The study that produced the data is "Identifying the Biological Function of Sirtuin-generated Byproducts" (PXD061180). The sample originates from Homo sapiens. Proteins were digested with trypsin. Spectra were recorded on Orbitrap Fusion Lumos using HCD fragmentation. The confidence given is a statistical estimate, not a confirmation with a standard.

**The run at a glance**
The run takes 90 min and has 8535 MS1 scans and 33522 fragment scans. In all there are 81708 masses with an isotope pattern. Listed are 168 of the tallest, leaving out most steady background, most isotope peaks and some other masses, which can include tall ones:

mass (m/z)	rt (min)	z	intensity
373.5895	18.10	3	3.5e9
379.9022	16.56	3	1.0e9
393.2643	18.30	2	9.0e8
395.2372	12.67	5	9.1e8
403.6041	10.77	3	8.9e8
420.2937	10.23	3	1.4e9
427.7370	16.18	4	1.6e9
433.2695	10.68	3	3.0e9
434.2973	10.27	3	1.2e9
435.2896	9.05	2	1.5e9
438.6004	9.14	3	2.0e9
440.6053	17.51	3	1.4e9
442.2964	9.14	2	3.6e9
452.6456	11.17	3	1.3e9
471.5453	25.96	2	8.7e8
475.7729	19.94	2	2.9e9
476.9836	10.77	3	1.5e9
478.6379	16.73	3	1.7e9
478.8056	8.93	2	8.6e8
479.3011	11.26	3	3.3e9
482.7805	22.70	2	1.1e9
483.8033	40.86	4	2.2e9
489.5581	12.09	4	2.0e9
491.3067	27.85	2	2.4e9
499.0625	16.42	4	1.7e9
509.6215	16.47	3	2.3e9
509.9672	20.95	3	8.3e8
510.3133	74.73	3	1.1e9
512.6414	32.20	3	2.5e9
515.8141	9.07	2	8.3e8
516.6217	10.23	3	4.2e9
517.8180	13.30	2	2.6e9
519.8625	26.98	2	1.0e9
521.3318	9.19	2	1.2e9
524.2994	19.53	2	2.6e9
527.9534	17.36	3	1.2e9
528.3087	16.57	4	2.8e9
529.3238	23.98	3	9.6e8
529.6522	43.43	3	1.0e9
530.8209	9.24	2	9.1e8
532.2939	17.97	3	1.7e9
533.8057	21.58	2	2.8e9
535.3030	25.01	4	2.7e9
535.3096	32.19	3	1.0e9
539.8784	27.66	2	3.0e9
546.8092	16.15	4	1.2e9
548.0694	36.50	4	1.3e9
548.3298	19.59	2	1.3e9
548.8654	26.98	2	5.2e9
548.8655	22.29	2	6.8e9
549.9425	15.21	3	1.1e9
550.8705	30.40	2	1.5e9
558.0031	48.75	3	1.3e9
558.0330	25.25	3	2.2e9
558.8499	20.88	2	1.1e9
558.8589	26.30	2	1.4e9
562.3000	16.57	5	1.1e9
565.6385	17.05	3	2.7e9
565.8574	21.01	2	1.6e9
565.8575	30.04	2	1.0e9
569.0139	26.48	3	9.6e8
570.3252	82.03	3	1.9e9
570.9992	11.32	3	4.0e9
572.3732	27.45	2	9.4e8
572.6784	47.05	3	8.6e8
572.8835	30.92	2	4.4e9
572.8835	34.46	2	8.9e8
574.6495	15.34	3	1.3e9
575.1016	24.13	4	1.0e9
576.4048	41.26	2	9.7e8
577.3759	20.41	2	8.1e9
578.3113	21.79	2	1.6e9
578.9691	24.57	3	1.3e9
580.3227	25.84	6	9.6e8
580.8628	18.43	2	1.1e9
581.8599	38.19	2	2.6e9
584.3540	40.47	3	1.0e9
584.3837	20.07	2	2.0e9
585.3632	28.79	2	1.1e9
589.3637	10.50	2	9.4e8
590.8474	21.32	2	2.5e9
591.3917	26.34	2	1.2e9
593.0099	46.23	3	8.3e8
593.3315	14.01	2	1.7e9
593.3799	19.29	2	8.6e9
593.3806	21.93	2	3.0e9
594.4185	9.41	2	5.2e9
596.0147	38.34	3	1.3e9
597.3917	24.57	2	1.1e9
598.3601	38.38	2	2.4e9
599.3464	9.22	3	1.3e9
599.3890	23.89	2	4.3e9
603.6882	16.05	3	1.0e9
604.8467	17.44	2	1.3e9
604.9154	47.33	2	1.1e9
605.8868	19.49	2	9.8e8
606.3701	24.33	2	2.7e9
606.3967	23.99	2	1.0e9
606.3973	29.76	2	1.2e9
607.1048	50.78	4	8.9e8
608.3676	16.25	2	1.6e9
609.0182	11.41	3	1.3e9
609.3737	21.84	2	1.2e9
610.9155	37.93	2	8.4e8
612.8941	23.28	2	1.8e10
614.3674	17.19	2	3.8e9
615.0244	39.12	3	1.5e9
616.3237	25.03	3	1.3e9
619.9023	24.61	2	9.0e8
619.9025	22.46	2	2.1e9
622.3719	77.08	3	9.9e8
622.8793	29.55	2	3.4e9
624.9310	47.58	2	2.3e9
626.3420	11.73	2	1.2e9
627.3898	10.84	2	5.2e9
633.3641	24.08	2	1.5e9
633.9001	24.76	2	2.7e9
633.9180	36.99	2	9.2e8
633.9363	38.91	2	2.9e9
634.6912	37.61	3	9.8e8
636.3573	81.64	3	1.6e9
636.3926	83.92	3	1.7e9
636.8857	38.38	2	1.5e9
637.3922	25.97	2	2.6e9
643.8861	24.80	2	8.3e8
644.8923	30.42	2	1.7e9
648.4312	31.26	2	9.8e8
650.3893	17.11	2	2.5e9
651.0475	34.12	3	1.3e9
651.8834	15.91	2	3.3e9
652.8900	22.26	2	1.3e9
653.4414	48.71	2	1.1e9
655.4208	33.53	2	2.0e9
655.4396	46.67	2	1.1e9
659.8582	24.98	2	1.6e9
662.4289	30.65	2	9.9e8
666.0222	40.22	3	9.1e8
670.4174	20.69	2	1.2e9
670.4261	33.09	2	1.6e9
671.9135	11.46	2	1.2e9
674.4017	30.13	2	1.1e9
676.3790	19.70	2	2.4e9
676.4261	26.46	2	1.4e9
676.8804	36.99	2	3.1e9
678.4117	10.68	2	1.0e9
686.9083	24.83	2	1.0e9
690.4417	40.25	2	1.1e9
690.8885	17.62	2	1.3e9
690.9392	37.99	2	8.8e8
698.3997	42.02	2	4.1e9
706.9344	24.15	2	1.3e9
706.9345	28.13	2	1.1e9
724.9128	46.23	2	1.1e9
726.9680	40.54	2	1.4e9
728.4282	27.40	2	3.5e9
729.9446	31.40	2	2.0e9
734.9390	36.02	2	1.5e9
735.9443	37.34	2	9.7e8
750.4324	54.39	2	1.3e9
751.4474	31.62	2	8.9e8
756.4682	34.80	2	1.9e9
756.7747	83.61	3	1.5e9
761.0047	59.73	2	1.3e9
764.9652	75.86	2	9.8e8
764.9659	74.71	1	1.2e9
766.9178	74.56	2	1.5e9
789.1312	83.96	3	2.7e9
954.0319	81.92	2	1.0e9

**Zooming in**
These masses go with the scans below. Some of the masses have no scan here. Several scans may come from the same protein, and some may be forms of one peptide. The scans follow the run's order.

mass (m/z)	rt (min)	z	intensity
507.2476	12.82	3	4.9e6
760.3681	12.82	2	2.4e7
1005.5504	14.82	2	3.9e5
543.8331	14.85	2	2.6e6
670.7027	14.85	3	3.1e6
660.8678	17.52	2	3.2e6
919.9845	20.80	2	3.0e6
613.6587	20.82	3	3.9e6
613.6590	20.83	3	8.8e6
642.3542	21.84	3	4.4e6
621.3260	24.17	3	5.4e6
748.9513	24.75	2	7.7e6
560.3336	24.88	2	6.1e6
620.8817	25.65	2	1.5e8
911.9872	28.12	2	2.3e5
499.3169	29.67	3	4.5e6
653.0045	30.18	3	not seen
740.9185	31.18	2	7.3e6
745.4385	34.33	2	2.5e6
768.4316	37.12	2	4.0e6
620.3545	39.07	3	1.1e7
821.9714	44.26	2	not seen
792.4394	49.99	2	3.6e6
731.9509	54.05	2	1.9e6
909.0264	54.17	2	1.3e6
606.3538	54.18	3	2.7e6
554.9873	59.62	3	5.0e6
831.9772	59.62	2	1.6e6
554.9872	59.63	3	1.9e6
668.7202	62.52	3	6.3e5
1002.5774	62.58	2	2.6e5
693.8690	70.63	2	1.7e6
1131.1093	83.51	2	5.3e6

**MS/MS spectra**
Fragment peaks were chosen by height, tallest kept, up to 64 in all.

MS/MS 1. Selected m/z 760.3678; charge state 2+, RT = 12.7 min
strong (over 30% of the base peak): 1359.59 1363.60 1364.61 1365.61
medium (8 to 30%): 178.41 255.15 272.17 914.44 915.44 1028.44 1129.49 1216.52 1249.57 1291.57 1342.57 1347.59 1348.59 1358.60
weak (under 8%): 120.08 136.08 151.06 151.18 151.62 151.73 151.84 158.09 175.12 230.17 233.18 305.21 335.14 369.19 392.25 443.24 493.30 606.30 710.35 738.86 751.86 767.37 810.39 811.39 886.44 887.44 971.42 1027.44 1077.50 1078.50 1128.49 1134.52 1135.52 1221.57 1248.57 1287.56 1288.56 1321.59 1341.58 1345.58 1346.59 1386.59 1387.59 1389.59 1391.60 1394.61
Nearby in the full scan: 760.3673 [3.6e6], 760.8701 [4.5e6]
Explained peaks: 175.12 [y_1 +R]; 272.17 [y_2 +P]; 443.24 [y_4 +GN]; 606.30 [y_5 +Y]; 810.39 [y_7 +GF]; 1027.44 [y_9 +GC[+57.0215]]; 1128.49 [y_10 +T]; 392.25 [b_1 +[+304.2071]-S]; 493.30 [b_2 +T]; 710.35 [b_4 +GC[+57.0215]]; 767.37 [b_5 +G]; 914.44 [b_6 +F]; 1077.50 [b_7 +Y]; 1134.52 [b_8 +G]; 1248.57 [b_9 +N]; 158.09 [y_1-17]; 255.15 [y_2-17]; 369.19 [y_3-17]; 886.44 [a_6]; 120.08 [Imm-F]; 136.08 [Imm-Y]; 305.21 [whole tag]
Proposed sequence: [+304.2071]-STGC[+57.0215]GFYGNPR (99%)
Protein: AN1-type zinc finger protein 5 (ZFAND5, O76080) (or a close relative)

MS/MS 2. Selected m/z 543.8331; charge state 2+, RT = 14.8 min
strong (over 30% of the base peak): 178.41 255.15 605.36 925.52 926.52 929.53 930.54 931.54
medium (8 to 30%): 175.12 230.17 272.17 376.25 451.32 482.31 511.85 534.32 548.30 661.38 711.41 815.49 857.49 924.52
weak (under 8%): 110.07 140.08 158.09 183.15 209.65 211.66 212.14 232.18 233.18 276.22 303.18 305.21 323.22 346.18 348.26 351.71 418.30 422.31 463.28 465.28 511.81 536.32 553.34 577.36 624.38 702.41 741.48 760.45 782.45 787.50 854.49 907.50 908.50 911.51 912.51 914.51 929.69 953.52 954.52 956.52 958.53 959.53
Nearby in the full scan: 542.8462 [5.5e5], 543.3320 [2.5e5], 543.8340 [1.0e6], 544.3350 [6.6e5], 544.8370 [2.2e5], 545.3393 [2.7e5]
Explained peaks: 175.12 [y_1 +R]; 272.17 [y_2 +P]; 482.31 [y_4 +PL]; 553.34 [y_5 +A]; 624.38 [y_6 +A]; 711.41 [y_7 +S]; 376.25 [b_1 +[+304.2071]-A]; 463.28 [b_2 +S]; 534.32 [b_3 +A]; 605.36 [b_4 +A]; 702.41 [b_5 +P]; 815.49 [b_6 +L]; 158.09 [y_1-17]; 255.15 [y_2-17]; 465.28 [y_4-17]; 536.32 [y_5-17]; 348.26 [a_1]; 577.36 [a_4]; 787.50 [a_6]; 305.21 [whole tag]
Proposed sequence: [+304.2071]-ASAAPLPR (99%)
Protein: GDP-fucose protein O-fucosyltransferase 4 (FUT11, Q495W5)

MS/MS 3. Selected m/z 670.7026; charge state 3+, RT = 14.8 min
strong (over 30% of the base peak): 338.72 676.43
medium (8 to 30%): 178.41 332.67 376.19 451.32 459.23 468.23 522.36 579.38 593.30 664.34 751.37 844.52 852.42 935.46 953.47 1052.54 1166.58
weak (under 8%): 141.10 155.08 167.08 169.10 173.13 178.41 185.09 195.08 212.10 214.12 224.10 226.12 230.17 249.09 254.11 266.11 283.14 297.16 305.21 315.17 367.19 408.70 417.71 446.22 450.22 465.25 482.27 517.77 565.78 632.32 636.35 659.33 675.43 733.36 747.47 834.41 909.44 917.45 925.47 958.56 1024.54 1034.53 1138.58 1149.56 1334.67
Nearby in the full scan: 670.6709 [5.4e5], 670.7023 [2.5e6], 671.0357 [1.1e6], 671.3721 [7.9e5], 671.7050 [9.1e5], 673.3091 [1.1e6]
Explained peaks: 451.32 [y_1 +K[+304.2071]]; 522.36 [y_2 +A]; 579.38 [y_3 +G]; 676.43 [y_4 +P]; 338.72 [y_4(2+)]; 747.47 [y_5 +A]; 844.52 [y_6 +P]; 958.56 [y_7 +N]; 465.25 [b_1 +[+304.2071]-C[+57.0215]]; 593.30 [b_2 +Q]; 664.34 [b_3 +A]; 751.37 [b_4 +S]; 852.42 [b_5 +T]; 953.47 [b_6 +T]; 1052.54 [b_7 +V]; 1166.58 [b_8 +N]; 1334.67 [b_10 +PA]; 733.36 [b_4-18]; 834.41 [b_5-18]; 935.46 [b_6-18]; 1034.53 [b_7-18]; 1149.56 [b_8-17]; 636.35 [a_3]; 925.47 [a_6]; 1024.54 [a_7]; 1138.58 [a_8]; 141.10 [int. PA-28]; 155.08 [int. PG]; 169.10 [int. PA]; 212.10 [int. NP]; 214.12 [int. VN]; 226.12 [int. APG]; 283.14 [int. NPA]; 297.16 [int. APGA]; 315.17 [int. TVN]; 305.21 [whole tag]
Proposed sequence: [+304.2071]-C[+57.0215]QASTTVNPAPGAK[+304.2071] (99%)
Protein: Eukaryotic translation initiation factor 2D (EIF2D, P41214)

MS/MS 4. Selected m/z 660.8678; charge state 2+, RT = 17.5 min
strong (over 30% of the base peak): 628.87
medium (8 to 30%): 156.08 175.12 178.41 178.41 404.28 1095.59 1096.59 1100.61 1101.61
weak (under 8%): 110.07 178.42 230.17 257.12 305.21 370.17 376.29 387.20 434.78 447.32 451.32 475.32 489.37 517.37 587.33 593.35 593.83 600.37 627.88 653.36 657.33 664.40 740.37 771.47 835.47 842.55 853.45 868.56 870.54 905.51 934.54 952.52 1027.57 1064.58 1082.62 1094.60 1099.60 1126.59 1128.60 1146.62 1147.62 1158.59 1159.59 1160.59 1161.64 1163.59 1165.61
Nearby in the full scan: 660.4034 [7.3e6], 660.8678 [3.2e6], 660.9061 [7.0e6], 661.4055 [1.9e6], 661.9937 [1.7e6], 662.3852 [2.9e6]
Explained peaks: 175.12 [y_1 +R]; 387.20 [y_3 +PD]; 657.33 [y_6 +GNV]; 404.28 [b_1 +[+304.2071]-V]; 517.37 [b_2 +L]; 664.40 [b_3 +M[+15.9949]]; 835.47 [b_5 +GN]; 934.54 [b_6 +V]; 1146.62 [b_8 +PD]; 370.17 [y_3-17]; 740.37 [y_7-64]; 853.45 [y_8-64]; 771.47 [b_5-64]; 870.54 [b_6-64]; 1082.62 [b_8-64]; 1128.60 [b_8-18]; 376.29 [a_1]; 489.37 [a_2]; 628.87 [precursor-64(2+)]; 305.21 [whole tag]; 1147.62 [b_8 13C]
Proposed sequence: [+304.2071]-VLM[+15.9949]GNVPDR (90%)
Protein: Protein FAM98C (FAM98C, Q17RN3)

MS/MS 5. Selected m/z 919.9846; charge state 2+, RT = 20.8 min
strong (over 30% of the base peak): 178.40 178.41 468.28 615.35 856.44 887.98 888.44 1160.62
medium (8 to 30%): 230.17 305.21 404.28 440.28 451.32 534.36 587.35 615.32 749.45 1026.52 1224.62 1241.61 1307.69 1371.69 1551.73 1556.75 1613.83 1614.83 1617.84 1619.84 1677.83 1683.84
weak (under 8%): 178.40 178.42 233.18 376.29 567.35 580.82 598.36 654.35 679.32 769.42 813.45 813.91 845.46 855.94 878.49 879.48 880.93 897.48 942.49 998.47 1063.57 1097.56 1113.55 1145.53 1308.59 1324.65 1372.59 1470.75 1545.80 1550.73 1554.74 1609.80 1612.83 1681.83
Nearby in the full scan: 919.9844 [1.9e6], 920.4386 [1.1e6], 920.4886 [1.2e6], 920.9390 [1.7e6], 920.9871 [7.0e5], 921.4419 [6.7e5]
Explained peaks: 451.32 [y_1 +K[+304.2071]]; 598.36 [y_2 +M[+15.9949]]; 813.45 [y_4 +SQ]; 942.49 [y_5 +E]; 1224.62 [y_8 +PGQ]; 1371.69 [y_9 +F]; 468.28 [b_1 +[+304.2071]-Y]; 615.35 [b_2 +F]; 769.42 [b_4 +PG]; 897.48 [b_5 +Q]; 1026.52 [b_6 +E]; 1113.55 [b_7 +S]; 1241.61 [b_8 +Q]; 534.36 [y_2-64]; 749.45 [y_4-64]; 878.49 [y_5-64]; 1063.57 [y_7-64]; 1160.62 [y_8-64]; 1307.69 [y_9-64]; 879.48 [b_5-18]; 1324.65 [b_9-64]; 440.28 [a_1]; 587.35 [a_2]; 887.98 [precursor-64(2+)]; 305.21 [whole tag]
Proposed sequence: [+304.2071]-YFPGQESQM[+15.9949]K[+304.2071] (99%)
Protein: Transmembrane and ubiquitin-like domain-containing protein 2 (TMUB2, Q71RG4)

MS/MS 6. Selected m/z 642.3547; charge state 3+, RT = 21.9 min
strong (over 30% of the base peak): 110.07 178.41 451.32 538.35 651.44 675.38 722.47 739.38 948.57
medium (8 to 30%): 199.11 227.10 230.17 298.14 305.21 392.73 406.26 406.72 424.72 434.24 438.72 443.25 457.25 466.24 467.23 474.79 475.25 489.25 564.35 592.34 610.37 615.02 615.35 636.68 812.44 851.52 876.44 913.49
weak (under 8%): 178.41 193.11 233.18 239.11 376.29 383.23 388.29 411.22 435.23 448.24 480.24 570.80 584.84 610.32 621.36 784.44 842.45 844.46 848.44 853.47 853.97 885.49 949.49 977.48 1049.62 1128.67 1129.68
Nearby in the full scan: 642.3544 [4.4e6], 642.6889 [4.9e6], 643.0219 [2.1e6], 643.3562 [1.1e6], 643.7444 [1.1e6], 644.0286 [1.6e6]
Explained peaks: 451.32 [y_1 +K[+304.2071]]; 538.35 [y_2 +S]; 651.44 [y_3 +L]; 722.47 [y_4 +A]; 851.52 [y_5 +E]; 948.57 [y_6 +P]; 474.79 [y_6(2+)]; 1049.62 [y_7 +T]; 406.26 [b_1 +[+304.2071]-T]; 592.34 [b_2 +W]; 739.38 [b_3 +M[+15.9949]]; 876.44 [b_4 +H]; 438.72 [b_4(2+)]; 977.48 [b_5 +T]; 489.25 [b_5(2+)]; 584.84 [y_8-18(2+)]; 675.38 [b_3-64]; 812.44 [b_4-64]; 913.49 [b_5-64]; 480.24 [b_5-18(2+)]; 564.35 [a_2]; 848.44 [a_4]; 949.49 [a_5]; 636.68 [precursor-17(3+)]; 199.11 [int. TP]; 227.10 [int. PE]; 239.11 [int. HT]; 298.14 [int. PEA]; 411.22 [int. PEAL]; 110.07 [Imm-H]; 305.21 [whole tag]
Proposed sequence: [+304.2071]-TWM[+15.9949]HTPEALSK[+304.2071] (99%)
Protein: PTB domain-containing engulfment adapter protein 1 (GULP1, Q9UBP9)

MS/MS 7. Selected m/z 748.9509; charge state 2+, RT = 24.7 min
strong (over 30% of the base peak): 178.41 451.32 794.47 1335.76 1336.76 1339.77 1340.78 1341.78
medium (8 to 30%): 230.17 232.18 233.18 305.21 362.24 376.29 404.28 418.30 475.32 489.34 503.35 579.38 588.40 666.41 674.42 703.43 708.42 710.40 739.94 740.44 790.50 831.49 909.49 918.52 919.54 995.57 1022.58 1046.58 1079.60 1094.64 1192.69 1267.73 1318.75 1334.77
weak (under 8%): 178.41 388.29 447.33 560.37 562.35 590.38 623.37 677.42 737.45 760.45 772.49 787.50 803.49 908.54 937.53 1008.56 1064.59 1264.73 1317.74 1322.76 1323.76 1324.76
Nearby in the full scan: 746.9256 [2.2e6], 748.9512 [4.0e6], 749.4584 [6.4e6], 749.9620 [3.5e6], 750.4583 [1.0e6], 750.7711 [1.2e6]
Explained peaks: 451.32 [y_1 +K[+304.2071]]; 623.37 [y_3 +GD]; 710.40 [y_4 +S]; 937.53 [y_6 +NI]; 1008.56 [y_7 +A]; 1079.60 [y_8 +A]; 418.30 [b_1 +[+304.2071]-L]; 489.34 [b_2 +A]; 560.37 [b_3 +A]; 674.42 [b_4 +N]; 787.50 [b_5 +I]; 1046.58 [b_8 +SGD]; 739.94 [precursor-18(2+)]; 305.21 [whole tag]; 740.44 [precursor-18(2+) 13C]
Proposed sequence: [+304.2071]-LAANISGDK[+304.2071] (99%)
Protein: 60S ribosome subunit biogenesis protein NIP7 homolog (NIP7, Q9Y221)
Probably co-isolated: [+304.2071]-VVSSIEQK[+304.2071] [z=2] - 503.35 [b_2]; 579.38 [y_2]; 590.38 [b_3]; 677.42 [b_4]; 708.42 [y_3]; 790.50 [b_5]; 908.54 [y_5]; 919.54 [b_6]; 995.57 [y_6]; 1094.64 [y_7]

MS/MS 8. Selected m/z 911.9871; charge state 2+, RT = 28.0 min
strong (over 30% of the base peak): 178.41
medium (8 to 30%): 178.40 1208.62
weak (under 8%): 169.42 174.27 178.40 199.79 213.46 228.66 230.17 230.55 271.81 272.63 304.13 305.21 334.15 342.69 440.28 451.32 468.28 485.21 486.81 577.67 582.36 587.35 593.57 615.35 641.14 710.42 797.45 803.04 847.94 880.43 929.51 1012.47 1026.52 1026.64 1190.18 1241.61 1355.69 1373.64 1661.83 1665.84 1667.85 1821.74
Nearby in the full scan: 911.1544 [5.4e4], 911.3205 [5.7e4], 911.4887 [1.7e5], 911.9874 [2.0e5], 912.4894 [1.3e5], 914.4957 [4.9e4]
Relative to scan 5, this peptide measures about 15.99 Da lighter. Recurring here: scan 5's b_1, b_2, b_6, b_8 and y_1. Moved by the same mass: scan 5's y_2 to 582.36, y_4 to 797.45, y_8 to 1208.62, y_9 to 1355.69.
Explained peaks: 451.32 [y_1 +K[+304.2071]]; 582.36 [y_2 +M]; 710.42 [y_3 +Q]; 797.45 [y_4 +S]; 1208.62 [y_8]; 1355.69 [y_9 +F]; 468.28 [b_1 +[+304.2071]-Y]; 615.35 [b_2 +F]; 1026.52 [b_6]; 1241.61 [b_8 +SQ]; 440.28 [a_1]; 587.35 [a_2]; 305.21 [whole tag]
Proposed sequence: [+304.2071]-YFPGQESQMK[+304.2071] (99%)
Protein: Transmembrane and ubiquitin-like domain-containing protein 2 (TMUB2, Q71RG4)

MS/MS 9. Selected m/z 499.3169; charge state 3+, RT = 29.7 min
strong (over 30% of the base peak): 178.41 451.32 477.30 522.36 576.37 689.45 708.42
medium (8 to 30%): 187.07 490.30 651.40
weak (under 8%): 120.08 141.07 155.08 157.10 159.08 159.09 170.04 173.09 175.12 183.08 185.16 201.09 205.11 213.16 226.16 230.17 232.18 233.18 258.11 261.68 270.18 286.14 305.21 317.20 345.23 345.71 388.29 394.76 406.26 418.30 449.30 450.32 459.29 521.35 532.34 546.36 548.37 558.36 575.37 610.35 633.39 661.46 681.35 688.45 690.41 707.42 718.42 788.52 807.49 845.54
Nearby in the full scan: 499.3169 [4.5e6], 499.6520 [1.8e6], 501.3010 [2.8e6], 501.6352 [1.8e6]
Explained peaks: 451.32 [y_1 +K[+304.2071]]; 226.16 [y_1(2+)]; 522.36 [y_2 +A]; 261.68 [y_2(2+)]; 651.40 [y_3 +E]; 708.42 [y_4 +G]; 807.49 [y_5 +V]; 406.26 [b_1 +[+304.2071]-T]; 477.30 [b_2 +A]; 576.37 [b_3 +V]; 689.45 [b_4 +L]; 788.52 [b_5 +V]; 845.54 [b_6 +G]; 633.39 [y_3-18]; 317.20 [y_3-18(2+)]; 690.41 [y_4-18]; 345.71 [y_4-18(2+)]; 459.29 [b_2-18]; 558.36 [b_3-18]; 449.30 [a_2]; 548.37 [a_3]; 661.46 [a_4]; 157.10 [int. VG]; 159.08 [int. GE-28]; 173.09 [int. EA-28]; 183.08 [int. EA-18]; 185.16 [int. VL-28]; 187.07 [int. GE]; 201.09 [int. EA]; 213.16 [int. VL]; 258.11 [int. GEA]; 270.18 [int. LVG]; 286.14 [int. VGE]; 305.21 [whole tag]
Proposed sequence: [+304.2071]-TAVLVGEAK[+304.2071] (99%)
Protein: Methylmalonate-semialdehyde/malonate-semialdehyde dehydrogenase [acylating], mitochondrial (ALDH6A1, Q02252)

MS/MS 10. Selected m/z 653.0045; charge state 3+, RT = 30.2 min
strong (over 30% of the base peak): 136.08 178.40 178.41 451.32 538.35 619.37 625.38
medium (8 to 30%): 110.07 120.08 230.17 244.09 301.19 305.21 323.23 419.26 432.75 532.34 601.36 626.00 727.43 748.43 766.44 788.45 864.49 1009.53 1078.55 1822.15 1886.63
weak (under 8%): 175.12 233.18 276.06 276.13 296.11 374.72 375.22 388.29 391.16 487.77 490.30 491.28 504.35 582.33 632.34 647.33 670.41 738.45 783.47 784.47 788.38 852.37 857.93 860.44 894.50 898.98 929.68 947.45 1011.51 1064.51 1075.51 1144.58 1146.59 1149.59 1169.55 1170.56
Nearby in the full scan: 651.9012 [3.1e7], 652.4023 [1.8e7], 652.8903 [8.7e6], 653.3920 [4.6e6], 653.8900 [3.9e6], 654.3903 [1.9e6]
Explained peaks: 451.32 [y_1 +K[+304.2071]]; 538.35 [y_2 +S]; 625.38 [y_3 +S]; 788.45 [y_4 +Y]; 419.26 [b_1 +[+304.2071]-N]; 532.34 [b_2 +L]; 619.37 [b_3 +S]; 766.44 [b_4 +F]; 894.50 [b_5 +Q]; 1009.53 [b_6 +D]; 1169.55 [b_7 +C[+57.0215]]; 601.36 [b_3-18]; 748.43 [b_4-18]; 504.35 [a_2]; 738.45 [a_4]; 647.33 [precursor-17(3+)]; 244.09 [int. QD]; 276.06 [int. DC[+57.0215]]; 276.13 [int. FQ]; 391.16 [int. FQD]; 120.08 [Imm-F]; 136.08 [Imm-Y]; 305.21 [whole tag]
Proposed sequence: [+304.2071]-NLSFQDC[+57.0215]YSSK[+304.2071] (99%)
Protein: Enoyl-CoA hydratase, mitochondrial (ECHS1, P30084)

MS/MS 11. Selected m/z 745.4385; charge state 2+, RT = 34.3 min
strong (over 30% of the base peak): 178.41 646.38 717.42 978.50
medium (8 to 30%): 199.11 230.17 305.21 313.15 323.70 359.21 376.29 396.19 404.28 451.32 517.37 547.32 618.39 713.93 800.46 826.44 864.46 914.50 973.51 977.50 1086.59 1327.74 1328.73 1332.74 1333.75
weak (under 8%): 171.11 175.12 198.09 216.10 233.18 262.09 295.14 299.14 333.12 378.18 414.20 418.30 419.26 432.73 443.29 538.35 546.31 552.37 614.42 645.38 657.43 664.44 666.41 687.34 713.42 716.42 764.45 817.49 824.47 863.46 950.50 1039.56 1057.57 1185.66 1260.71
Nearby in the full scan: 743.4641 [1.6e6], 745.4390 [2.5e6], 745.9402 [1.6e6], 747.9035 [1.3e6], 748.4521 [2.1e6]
Explained peaks: 451.32 [y_1 +K[+304.2071]]; 552.37 [y_2 +T]; 666.41 [y_3 +N]; 826.44 [y_4 +C[+57.0215]]; 973.51 [y_5 +F]; 1086.59 [y_6 +I]; 404.28 [b_1 +[+304.2071]-V]; 517.37 [b_2 +I]; 664.44 [b_3 +F]; 824.47 [b_4 +C[+57.0215]]; 1039.56 [b_6 +NT]; 376.29 [a_1]; 305.21 [whole tag]
Proposed sequence: [+304.2071]-VIFC[+57.0215]NTK[+304.2071] (99%)
Protein: Eukaryotic initiation factor 4A-III (EIF4A3, P38919)

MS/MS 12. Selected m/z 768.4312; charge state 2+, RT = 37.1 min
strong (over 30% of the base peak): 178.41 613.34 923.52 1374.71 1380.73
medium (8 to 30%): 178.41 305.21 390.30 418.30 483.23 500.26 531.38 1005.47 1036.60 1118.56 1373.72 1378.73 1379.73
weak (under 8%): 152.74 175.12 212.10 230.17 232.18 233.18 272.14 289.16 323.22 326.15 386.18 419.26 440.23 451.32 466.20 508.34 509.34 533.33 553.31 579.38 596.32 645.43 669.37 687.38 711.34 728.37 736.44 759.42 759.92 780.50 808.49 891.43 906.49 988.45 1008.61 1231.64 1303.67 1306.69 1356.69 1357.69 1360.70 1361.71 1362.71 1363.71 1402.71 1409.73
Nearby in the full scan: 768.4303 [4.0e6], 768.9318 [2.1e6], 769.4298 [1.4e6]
Explained peaks: 175.12 [y_1 +R]; 289.16 [y_2 +N]; 500.26 [y_4 +PN]; 613.34 [y_5 +L]; 728.37 [y_6 +D]; 891.43 [y_7 +Y]; 1005.47 [y_8 +N]; 1118.56 [y_9 +I]; 418.30 [b_1 +[+304.2071]-I]; 531.38 [b_2 +I]; 645.43 [b_3 +N]; 808.49 [b_4 +Y]; 923.52 [b_5 +D]; 1036.60 [b_6 +L]; 272.14 [y_2-17]; 386.18 [y_3-17]; 483.23 [y_4-17]; 596.32 [y_5-17]; 711.34 [y_6-17]; 988.45 [y_8-17]; 906.49 [b_5-17]; 390.30 [a_1]; 780.50 [a_4]; 1008.61 [a_6]; 759.42 [precursor-18(2+)]; 759.92 [precursor-17(2+)]; 212.10 [int. PN]; 326.15 [int. PNN]; 305.21 [whole tag]
Proposed sequence: [+304.2071]-IINYDLPNNR (99%)
Protein: Eukaryotic initiation factor 4A-III (EIF4A3, P38919)

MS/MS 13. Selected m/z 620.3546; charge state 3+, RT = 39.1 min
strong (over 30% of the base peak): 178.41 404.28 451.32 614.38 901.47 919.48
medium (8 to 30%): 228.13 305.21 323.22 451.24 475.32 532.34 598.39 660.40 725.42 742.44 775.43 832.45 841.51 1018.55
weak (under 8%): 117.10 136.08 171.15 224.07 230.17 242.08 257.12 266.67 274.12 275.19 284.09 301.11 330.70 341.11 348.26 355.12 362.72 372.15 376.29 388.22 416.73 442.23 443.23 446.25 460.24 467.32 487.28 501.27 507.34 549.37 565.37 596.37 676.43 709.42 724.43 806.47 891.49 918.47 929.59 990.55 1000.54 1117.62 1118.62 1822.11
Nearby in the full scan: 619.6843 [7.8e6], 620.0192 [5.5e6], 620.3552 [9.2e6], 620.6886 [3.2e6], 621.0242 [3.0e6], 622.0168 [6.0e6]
Explained peaks: none made
Proposed sequence: unidentified

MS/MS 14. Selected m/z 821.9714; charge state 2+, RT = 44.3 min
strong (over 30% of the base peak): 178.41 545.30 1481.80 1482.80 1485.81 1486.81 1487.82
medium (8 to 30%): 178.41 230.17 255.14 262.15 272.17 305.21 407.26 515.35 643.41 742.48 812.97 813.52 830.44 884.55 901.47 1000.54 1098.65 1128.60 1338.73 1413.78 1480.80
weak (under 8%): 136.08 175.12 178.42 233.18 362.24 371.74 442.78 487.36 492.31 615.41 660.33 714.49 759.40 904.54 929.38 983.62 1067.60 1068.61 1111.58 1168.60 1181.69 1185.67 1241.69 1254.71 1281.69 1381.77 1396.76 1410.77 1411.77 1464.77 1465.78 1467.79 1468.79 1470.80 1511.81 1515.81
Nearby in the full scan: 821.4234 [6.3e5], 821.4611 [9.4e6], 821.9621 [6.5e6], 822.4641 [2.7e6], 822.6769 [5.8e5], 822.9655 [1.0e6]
Explained peaks: 175.12 [y_1 +R]; 272.17 [y_2 +P]; 545.30 [y_5 +SSV]; 660.33 [y_6 +D]; 759.40 [y_7 +V]; 830.44 [y_8 +A]; 901.47 [y_9 +A]; 1000.54 [y_10 +V]; 1128.60 [y_11 +Q]; 1241.69 [y_12 +L]; 515.35 [b_2 +[+304.2071]-PL]; 643.41 [b_3 +Q]; 742.48 [b_4 +V]; 813.52 [b_5 +A]; 884.55 [b_6 +A]; 983.62 [b_7 +V]; 1098.65 [b_8 +D]; 1185.67 [b_9 +S]; 255.14 [y_2-17]; 1111.58 [y_11-17]; 1254.71 [b_10-18]; 487.36 [a_2]; 615.41 [a_3]; 714.49 [a_4]; 812.97 [precursor-18(2+)]; 305.21 [whole tag]
Proposed sequence: [+304.2071]-PLQVAAVDSSVPR (90%)
Protein: Myeloid differentiation primary response protein MyD88 (MYD88, Q99836)

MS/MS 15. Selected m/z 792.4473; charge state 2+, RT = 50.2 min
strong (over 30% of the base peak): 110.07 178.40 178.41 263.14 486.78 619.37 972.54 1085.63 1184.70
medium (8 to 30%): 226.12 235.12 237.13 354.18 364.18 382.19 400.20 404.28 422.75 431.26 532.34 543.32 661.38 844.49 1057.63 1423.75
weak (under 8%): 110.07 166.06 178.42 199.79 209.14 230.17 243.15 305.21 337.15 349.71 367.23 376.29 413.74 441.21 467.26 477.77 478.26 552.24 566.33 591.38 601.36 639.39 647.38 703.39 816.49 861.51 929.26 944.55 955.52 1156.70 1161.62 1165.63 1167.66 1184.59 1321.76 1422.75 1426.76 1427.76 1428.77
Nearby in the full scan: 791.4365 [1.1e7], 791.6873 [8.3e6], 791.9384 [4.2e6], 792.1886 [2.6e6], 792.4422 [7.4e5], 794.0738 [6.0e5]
Explained peaks: 263.14 [y_2 +PF]; 400.20 [y_3 +H]; 404.28 [b_1 +[+304.2071]-V]; 532.34 [b_2 +Q]; 619.37 [b_3 +S]; 844.49 [b_5 +PQ]; 972.54 [b_6 +Q]; 1085.63 [b_7 +I]; 1184.70 [b_8 +V]; 1321.76 [b_9 +H]; 661.38 [b_9(2+)]; 382.19 [y_3-18]; 601.36 [b_3-18]; 955.52 [b_6-17]; 376.29 [a_1]; 591.38 [a_3]; 816.49 [a_5]; 944.55 [a_6]; 1057.63 [a_7]; 1156.70 [a_8]; 209.14 [int. VH-28]; 226.12 [int. PQ]; 235.12 [int. HP]; 237.13 [int. VH]; 354.18 [int. PQQ]; 441.21 [int. QSPQ]; 467.26 [int. PQQI]; 566.33 [int. PQQIV]; 703.39 [int. PQQIVH]; 110.07 [Imm-H]; 305.21 [whole tag]
Proposed sequence: [+304.2071]-VQSPQQIVHPF (99%)
Protein: Glutamine and serine-rich protein 1 (QSER1, Q2KHR3)

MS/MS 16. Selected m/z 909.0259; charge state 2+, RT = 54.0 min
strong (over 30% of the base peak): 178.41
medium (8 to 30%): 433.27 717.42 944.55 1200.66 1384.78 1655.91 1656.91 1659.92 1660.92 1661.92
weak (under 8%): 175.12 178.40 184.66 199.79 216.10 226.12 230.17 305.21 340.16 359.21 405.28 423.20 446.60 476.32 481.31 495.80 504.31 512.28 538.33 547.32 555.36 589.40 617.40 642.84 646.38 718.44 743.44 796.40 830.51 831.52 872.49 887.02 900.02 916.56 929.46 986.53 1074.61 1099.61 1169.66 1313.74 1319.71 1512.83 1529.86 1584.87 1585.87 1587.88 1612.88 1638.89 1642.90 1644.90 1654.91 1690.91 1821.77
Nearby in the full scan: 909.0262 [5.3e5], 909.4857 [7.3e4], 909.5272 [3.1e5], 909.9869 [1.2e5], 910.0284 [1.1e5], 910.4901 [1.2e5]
Explained peaks: 175.12 [y_1 +R]; 555.36 [y_5]; 743.44 [y_7 +ST]; 872.49 [y_8 +E]; 986.53 [y_9 +N]; 1099.61 [y_10 +L]; 1200.66 [y_11 +T]; 1313.74 [y_12 +I]; 1384.78 [y_13 +A]; 433.27 [b_1 +[+304.2071]-Q]; 504.31 [b_2 +A]; 617.40 [b_3 +I]; 718.44 [b_4 +T]; 831.52 [b_5 +L]; 1074.61 [b_7 +NE]; 1319.71 [b_10 +STG]; 1529.86 [b_12 +PL]; 481.31 [y_4-17]; 538.33 [y_5-17]; 1512.83 [b_12-17]; 405.28 [a_1]; 476.32 [a_2]; 589.40 [a_3]; 900.02 [precursor-18(2+)]; 305.21 [whole tag]
Proposed sequence: [+304.2071]-QAITLNESTGPLLR (99%)
Protein: Sentrin-specific protease 6 (SENP6, Q9GZR1)

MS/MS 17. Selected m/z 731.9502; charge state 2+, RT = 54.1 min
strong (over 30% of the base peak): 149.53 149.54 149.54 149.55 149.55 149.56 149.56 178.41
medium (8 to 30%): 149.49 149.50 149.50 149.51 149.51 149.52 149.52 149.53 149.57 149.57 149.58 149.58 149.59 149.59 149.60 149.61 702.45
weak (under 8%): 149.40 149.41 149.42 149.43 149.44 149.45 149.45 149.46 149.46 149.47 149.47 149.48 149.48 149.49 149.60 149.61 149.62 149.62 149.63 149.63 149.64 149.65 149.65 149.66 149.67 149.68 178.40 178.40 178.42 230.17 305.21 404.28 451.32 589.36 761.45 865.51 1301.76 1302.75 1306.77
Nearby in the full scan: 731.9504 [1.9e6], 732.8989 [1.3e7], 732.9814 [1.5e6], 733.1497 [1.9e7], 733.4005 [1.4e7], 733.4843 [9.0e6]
Explained peaks: 451.32 [y_1 +K[+304.2071]]; 761.45 [y_3 +YF]; 404.28 [b_1 +[+304.2071]-V]; 589.36 [b_3 +NA]; 702.45 [b_4 +I]; 865.51 [b_5 +Y]; 305.21 [whole tag]
Proposed sequence: [+304.2071]-VNAIYFK[+304.2071] (45%)
Protein: Leukocyte elastase inhibitor (SERPINB1, P30740) (or a close relative), if the peptide is right

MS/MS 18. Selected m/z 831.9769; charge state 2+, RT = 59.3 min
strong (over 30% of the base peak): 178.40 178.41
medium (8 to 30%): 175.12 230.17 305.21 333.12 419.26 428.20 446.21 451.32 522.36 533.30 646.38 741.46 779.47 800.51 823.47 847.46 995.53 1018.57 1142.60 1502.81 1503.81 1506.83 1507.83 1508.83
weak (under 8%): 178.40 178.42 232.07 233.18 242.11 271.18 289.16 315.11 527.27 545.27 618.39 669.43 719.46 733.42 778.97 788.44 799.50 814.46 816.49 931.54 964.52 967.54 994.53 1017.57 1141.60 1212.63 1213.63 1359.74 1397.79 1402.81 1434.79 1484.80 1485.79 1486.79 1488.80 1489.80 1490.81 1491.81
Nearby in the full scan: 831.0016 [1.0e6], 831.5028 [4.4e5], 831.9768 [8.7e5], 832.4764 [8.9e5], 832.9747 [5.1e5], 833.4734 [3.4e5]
Explained peaks: 451.32 [y_1 +K[+304.2071]]; 522.36 [y_2 +A]; 669.43 [y_3 +F]; 816.49 [y_4 +F]; 1017.57 [y_6 +SN]; 419.26 [b_1 +[+304.2071]-N]; 533.30 [b_2 +N]; 646.38 [b_3 +I]; 733.42 [b_4 +S]; 847.46 [b_5 +N]; 994.53 [b_6 +F]; 1141.60 [b_7 +F]; 1212.63 [b_8 +A]; 618.39 [a_3]; 823.47 [precursor-17(2+)]; 305.21 [whole tag]
Proposed sequence: [+304.2071]-NNISNFFAK[+304.2071] (99%)
Protein: Sentrin-specific protease 6 (SENP6, Q9GZR1)

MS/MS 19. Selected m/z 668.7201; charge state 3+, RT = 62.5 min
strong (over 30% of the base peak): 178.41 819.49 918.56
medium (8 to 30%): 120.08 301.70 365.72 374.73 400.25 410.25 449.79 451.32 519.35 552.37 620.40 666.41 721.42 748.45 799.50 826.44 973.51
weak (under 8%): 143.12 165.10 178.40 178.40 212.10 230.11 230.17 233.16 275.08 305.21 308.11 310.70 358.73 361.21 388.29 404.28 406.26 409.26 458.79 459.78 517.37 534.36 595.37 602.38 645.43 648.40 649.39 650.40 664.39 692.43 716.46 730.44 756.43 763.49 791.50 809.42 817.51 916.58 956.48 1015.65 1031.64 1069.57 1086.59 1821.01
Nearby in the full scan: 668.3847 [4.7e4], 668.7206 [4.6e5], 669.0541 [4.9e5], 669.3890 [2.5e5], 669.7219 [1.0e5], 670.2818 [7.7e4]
Relative to scan 11, the neutral mass is about 514.28 Da heavier. Shared peaks include scan 11's y_1, y_2, y_3, y_4, y_5 and y_6. Shifted by that mass: that scan's b_1 to 918.56 (b_6 here), b_2 to 1031.64 (b_7 here).
Explained peaks: 451.32 [y_1 +K[+304.2071]]; 552.37 [y_2 +T]; 666.41 [y_3 +N]; 826.44 [y_4 +C[+57.0215]]; 973.51 [y_5 +F]; 1086.59 [y_6 +I]; 406.26 [b_1 +[+304.2071]-T]; 519.35 [b_2 +I]; 620.40 [b_3 +T]; 748.45 [b_4 +Q]; 819.49 [b_5 +A]; 918.56 [b_6 +V]; 1031.64 [b_7 +I]; 534.36 [y_2-18]; 648.40 [y_3-18]; 649.39 [y_3-17]; 809.42 [y_4-17]; 956.48 [y_5-17]; 1069.57 [y_6-17]; 602.38 [b_3-18]; 730.44 [b_4-18]; 791.50 [a_5]; 212.10 [int. TQ-18]; 230.11 [int. TQ]; 275.08 [int. C[+57.0215]N]; 308.11 [int. FC[+57.0215]]; 120.08 [Imm-F]; 305.21 [whole tag]
Proposed sequence: [+304.2071]-TITQAVIFC[+57.0215]NTK[+304.2071] (99%)
Protein: Eukaryotic initiation factor 4A-III (EIF4A3, P38919)

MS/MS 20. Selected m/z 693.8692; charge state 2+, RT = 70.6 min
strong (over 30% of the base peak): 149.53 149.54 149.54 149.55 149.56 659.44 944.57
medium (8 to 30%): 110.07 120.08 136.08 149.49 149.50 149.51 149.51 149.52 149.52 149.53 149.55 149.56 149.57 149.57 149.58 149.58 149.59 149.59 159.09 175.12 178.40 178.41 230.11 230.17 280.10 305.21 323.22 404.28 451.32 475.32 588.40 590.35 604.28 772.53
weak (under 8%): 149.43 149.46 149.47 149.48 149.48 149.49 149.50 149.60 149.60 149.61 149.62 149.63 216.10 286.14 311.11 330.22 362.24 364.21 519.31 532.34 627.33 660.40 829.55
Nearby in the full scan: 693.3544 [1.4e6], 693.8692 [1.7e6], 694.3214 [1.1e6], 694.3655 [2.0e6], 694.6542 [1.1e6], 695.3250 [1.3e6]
Explained peaks: 280.10 [y_2 +M[+15.9949]N]; 362.24 [b_1 +[+304.2071]-G]; 475.32 [b_2 +L]; 588.40 [b_3 +L]; 659.44 [b_4 +A]; 772.53 [b_5 +L]; 829.55 [b_6 +G]; 944.57 [b_7 +D]; 216.10 [y_2-64]; 136.08 [Imm-Y]; 305.21 [whole tag]
Proposed sequence: [+304.2071]-GLLALGDYM[+15.9949]N (99%)
Protein: Eukaryotic initiation factor 4A-III (EIF4A3, P38919)

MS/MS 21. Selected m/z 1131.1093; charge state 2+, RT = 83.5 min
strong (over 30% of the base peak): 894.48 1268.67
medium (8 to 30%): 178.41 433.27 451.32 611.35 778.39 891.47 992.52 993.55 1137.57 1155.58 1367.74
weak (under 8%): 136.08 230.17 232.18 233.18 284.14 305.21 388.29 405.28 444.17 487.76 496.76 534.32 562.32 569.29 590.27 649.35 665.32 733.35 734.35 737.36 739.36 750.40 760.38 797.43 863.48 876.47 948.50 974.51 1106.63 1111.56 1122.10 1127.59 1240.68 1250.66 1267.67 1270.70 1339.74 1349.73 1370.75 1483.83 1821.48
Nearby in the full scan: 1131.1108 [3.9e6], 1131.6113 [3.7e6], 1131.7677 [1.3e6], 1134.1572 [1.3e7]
Explained peaks: 451.32 [y_1 +K[+304.2071]]; 611.35 [y_2 +C[+57.0215]]; 797.43 [y_3 +W]; 894.48 [y_4 +P]; 993.55 [y_5 +V]; 1106.63 [y_6 +L]; 1370.75 [y_8 +TY]; 1483.83 [y_9 +I]; 433.27 [b_1 +[+304.2071]-Q]; 562.32 [b_2 +E]; 649.35 [b_3 +S]; 778.39 [b_4 +E]; 891.47 [b_5 +I]; 992.52 [b_6 +T]; 1155.58 [b_7 +Y]; 1268.67 [b_8 +L]; 1367.74 [b_9 +V]; 876.47 [y_4-18]; 760.38 [b_4-18]; 974.51 [b_6-18]; 1137.57 [b_7-18]; 1250.66 [b_8-18]; 1349.73 [b_9-18]; 405.28 [a_1]; 534.32 [a_2]; 750.40 [a_4]; 863.48 [a_5]; 1127.59 [a_7]; 1240.68 [a_8]; 1339.74 [a_9]; 1122.10 [precursor-18(2+)]; 284.14 [int. PW]; 444.17 [int. PWC[+57.0215]]; 136.08 [Imm-Y]; 305.21 [whole tag]
Proposed sequence: [+304.2071]-QESEITYLVPWC[+57.0215]K[+304.2071] (99%)
Protein: Protein NipSnap homolog 3A (NIPSNAP3A, Q9UFN0)

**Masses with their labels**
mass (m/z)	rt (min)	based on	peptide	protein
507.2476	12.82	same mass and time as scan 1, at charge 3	[+304.2071]-STGC[+57.0215]GFYGNPR	ZFAND5 (or a close relative)
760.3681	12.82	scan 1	[+304.2071]-STGC[+57.0215]GFYGNPR	ZFAND5 (or a close relative)
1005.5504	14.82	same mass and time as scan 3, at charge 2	[+304.2071]-C[+57.0215]QASTTVNPAPGAK[+304.2071]	EIF2D
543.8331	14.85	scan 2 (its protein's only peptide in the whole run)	[+304.2071]-ASAAPLPR	FUT11 (rests on one peptide)
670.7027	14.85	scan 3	[+304.2071]-C[+57.0215]QASTTVNPAPGAK[+304.2071]	EIF2D
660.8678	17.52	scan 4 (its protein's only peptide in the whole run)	[+304.2071]-VLM[+15.9949]GNVPDR	FAM98C (rests on one peptide)
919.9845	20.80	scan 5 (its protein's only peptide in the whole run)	[+304.2071]-YFPGQESQM[+15.9949]K[+304.2071]	TMUB2 (rests on one peptide)
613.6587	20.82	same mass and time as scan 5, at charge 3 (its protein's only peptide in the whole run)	[+304.2071]-YFPGQESQM[+15.9949]K[+304.2071]	TMUB2 (rests on one peptide)
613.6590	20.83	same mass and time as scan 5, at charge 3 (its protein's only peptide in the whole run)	[+304.2071]-YFPGQESQM[+15.9949]K[+304.2071]	TMUB2 (rests on one peptide)
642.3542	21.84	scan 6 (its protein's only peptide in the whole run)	[+304.2071]-TWM[+15.9949]HTPEALSK[+304.2071]	GULP1 (rests on one peptide)
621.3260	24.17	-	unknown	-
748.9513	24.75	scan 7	[+304.2071]-LAANISGDK[+304.2071]	NIP7
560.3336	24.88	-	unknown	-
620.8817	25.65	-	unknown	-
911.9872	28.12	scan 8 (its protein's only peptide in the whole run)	[+304.2071]-YFPGQESQMK[+304.2071]	TMUB2 (rests on one peptide)
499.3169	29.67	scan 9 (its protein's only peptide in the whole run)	[+304.2071]-TAVLVGEAK[+304.2071]	ALDH6A1 (rests on one peptide)
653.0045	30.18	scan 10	[+304.2071]-NLSFQDC[+57.0215]YSSK[+304.2071]	ECHS1
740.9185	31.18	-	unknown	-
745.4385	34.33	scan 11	[+304.2071]-VIFC[+57.0215]NTK[+304.2071]	EIF4A3
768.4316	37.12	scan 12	[+304.2071]-IINYDLPNNR	EIF4A3
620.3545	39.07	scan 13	unknown	-
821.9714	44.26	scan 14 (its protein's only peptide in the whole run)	[+304.2071]-PLQVAAVDSSVPR	MYD88 (rests on one peptide)
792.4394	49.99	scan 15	[+304.2071]-VQSPQQIVHPF	QSER1
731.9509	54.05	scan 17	[+304.2071]-VNAIYFK[+304.2071] (only a guess)	SERPINB1 (or a close relative), if the peptide is right
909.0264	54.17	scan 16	[+304.2071]-QAITLNESTGPLLR	SENP6
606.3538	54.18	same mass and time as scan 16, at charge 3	[+304.2071]-QAITLNESTGPLLR	SENP6
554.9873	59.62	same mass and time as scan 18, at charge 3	[+304.2071]-NNISNFFAK[+304.2071]	SENP6
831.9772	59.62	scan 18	[+304.2071]-NNISNFFAK[+304.2071]	SENP6
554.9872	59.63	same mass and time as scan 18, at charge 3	[+304.2071]-NNISNFFAK[+304.2071]	SENP6
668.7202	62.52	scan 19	[+304.2071]-TITQAVIFC[+57.0215]NTK[+304.2071]	EIF4A3
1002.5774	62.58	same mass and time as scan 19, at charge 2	[+304.2071]-TITQAVIFC[+57.0215]NTK[+304.2071]	EIF4A3
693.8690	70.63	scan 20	[+304.2071]-GLLALGDYM[+15.9949]N	EIF4A3
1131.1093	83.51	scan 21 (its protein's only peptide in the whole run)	[+304.2071]-QESEITYLVPWC[+57.0215]K[+304.2071]	NIPSNAP3A (rests on one peptide)

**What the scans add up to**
- Scans 11, 12, 19 and 20: 4 peptides of Eukaryotic initiation factor 4A-III (EIF4A3, P38919). These scans cover residues 125-134, 276-287 and 349-358 of its 411 residues.
- Scans 16 and 18: 2 peptides of Sentrin-specific protease 6 (SENP6, Q9GZR1). These scans cover residues 240-253 and 574-582 of its 1112 residues.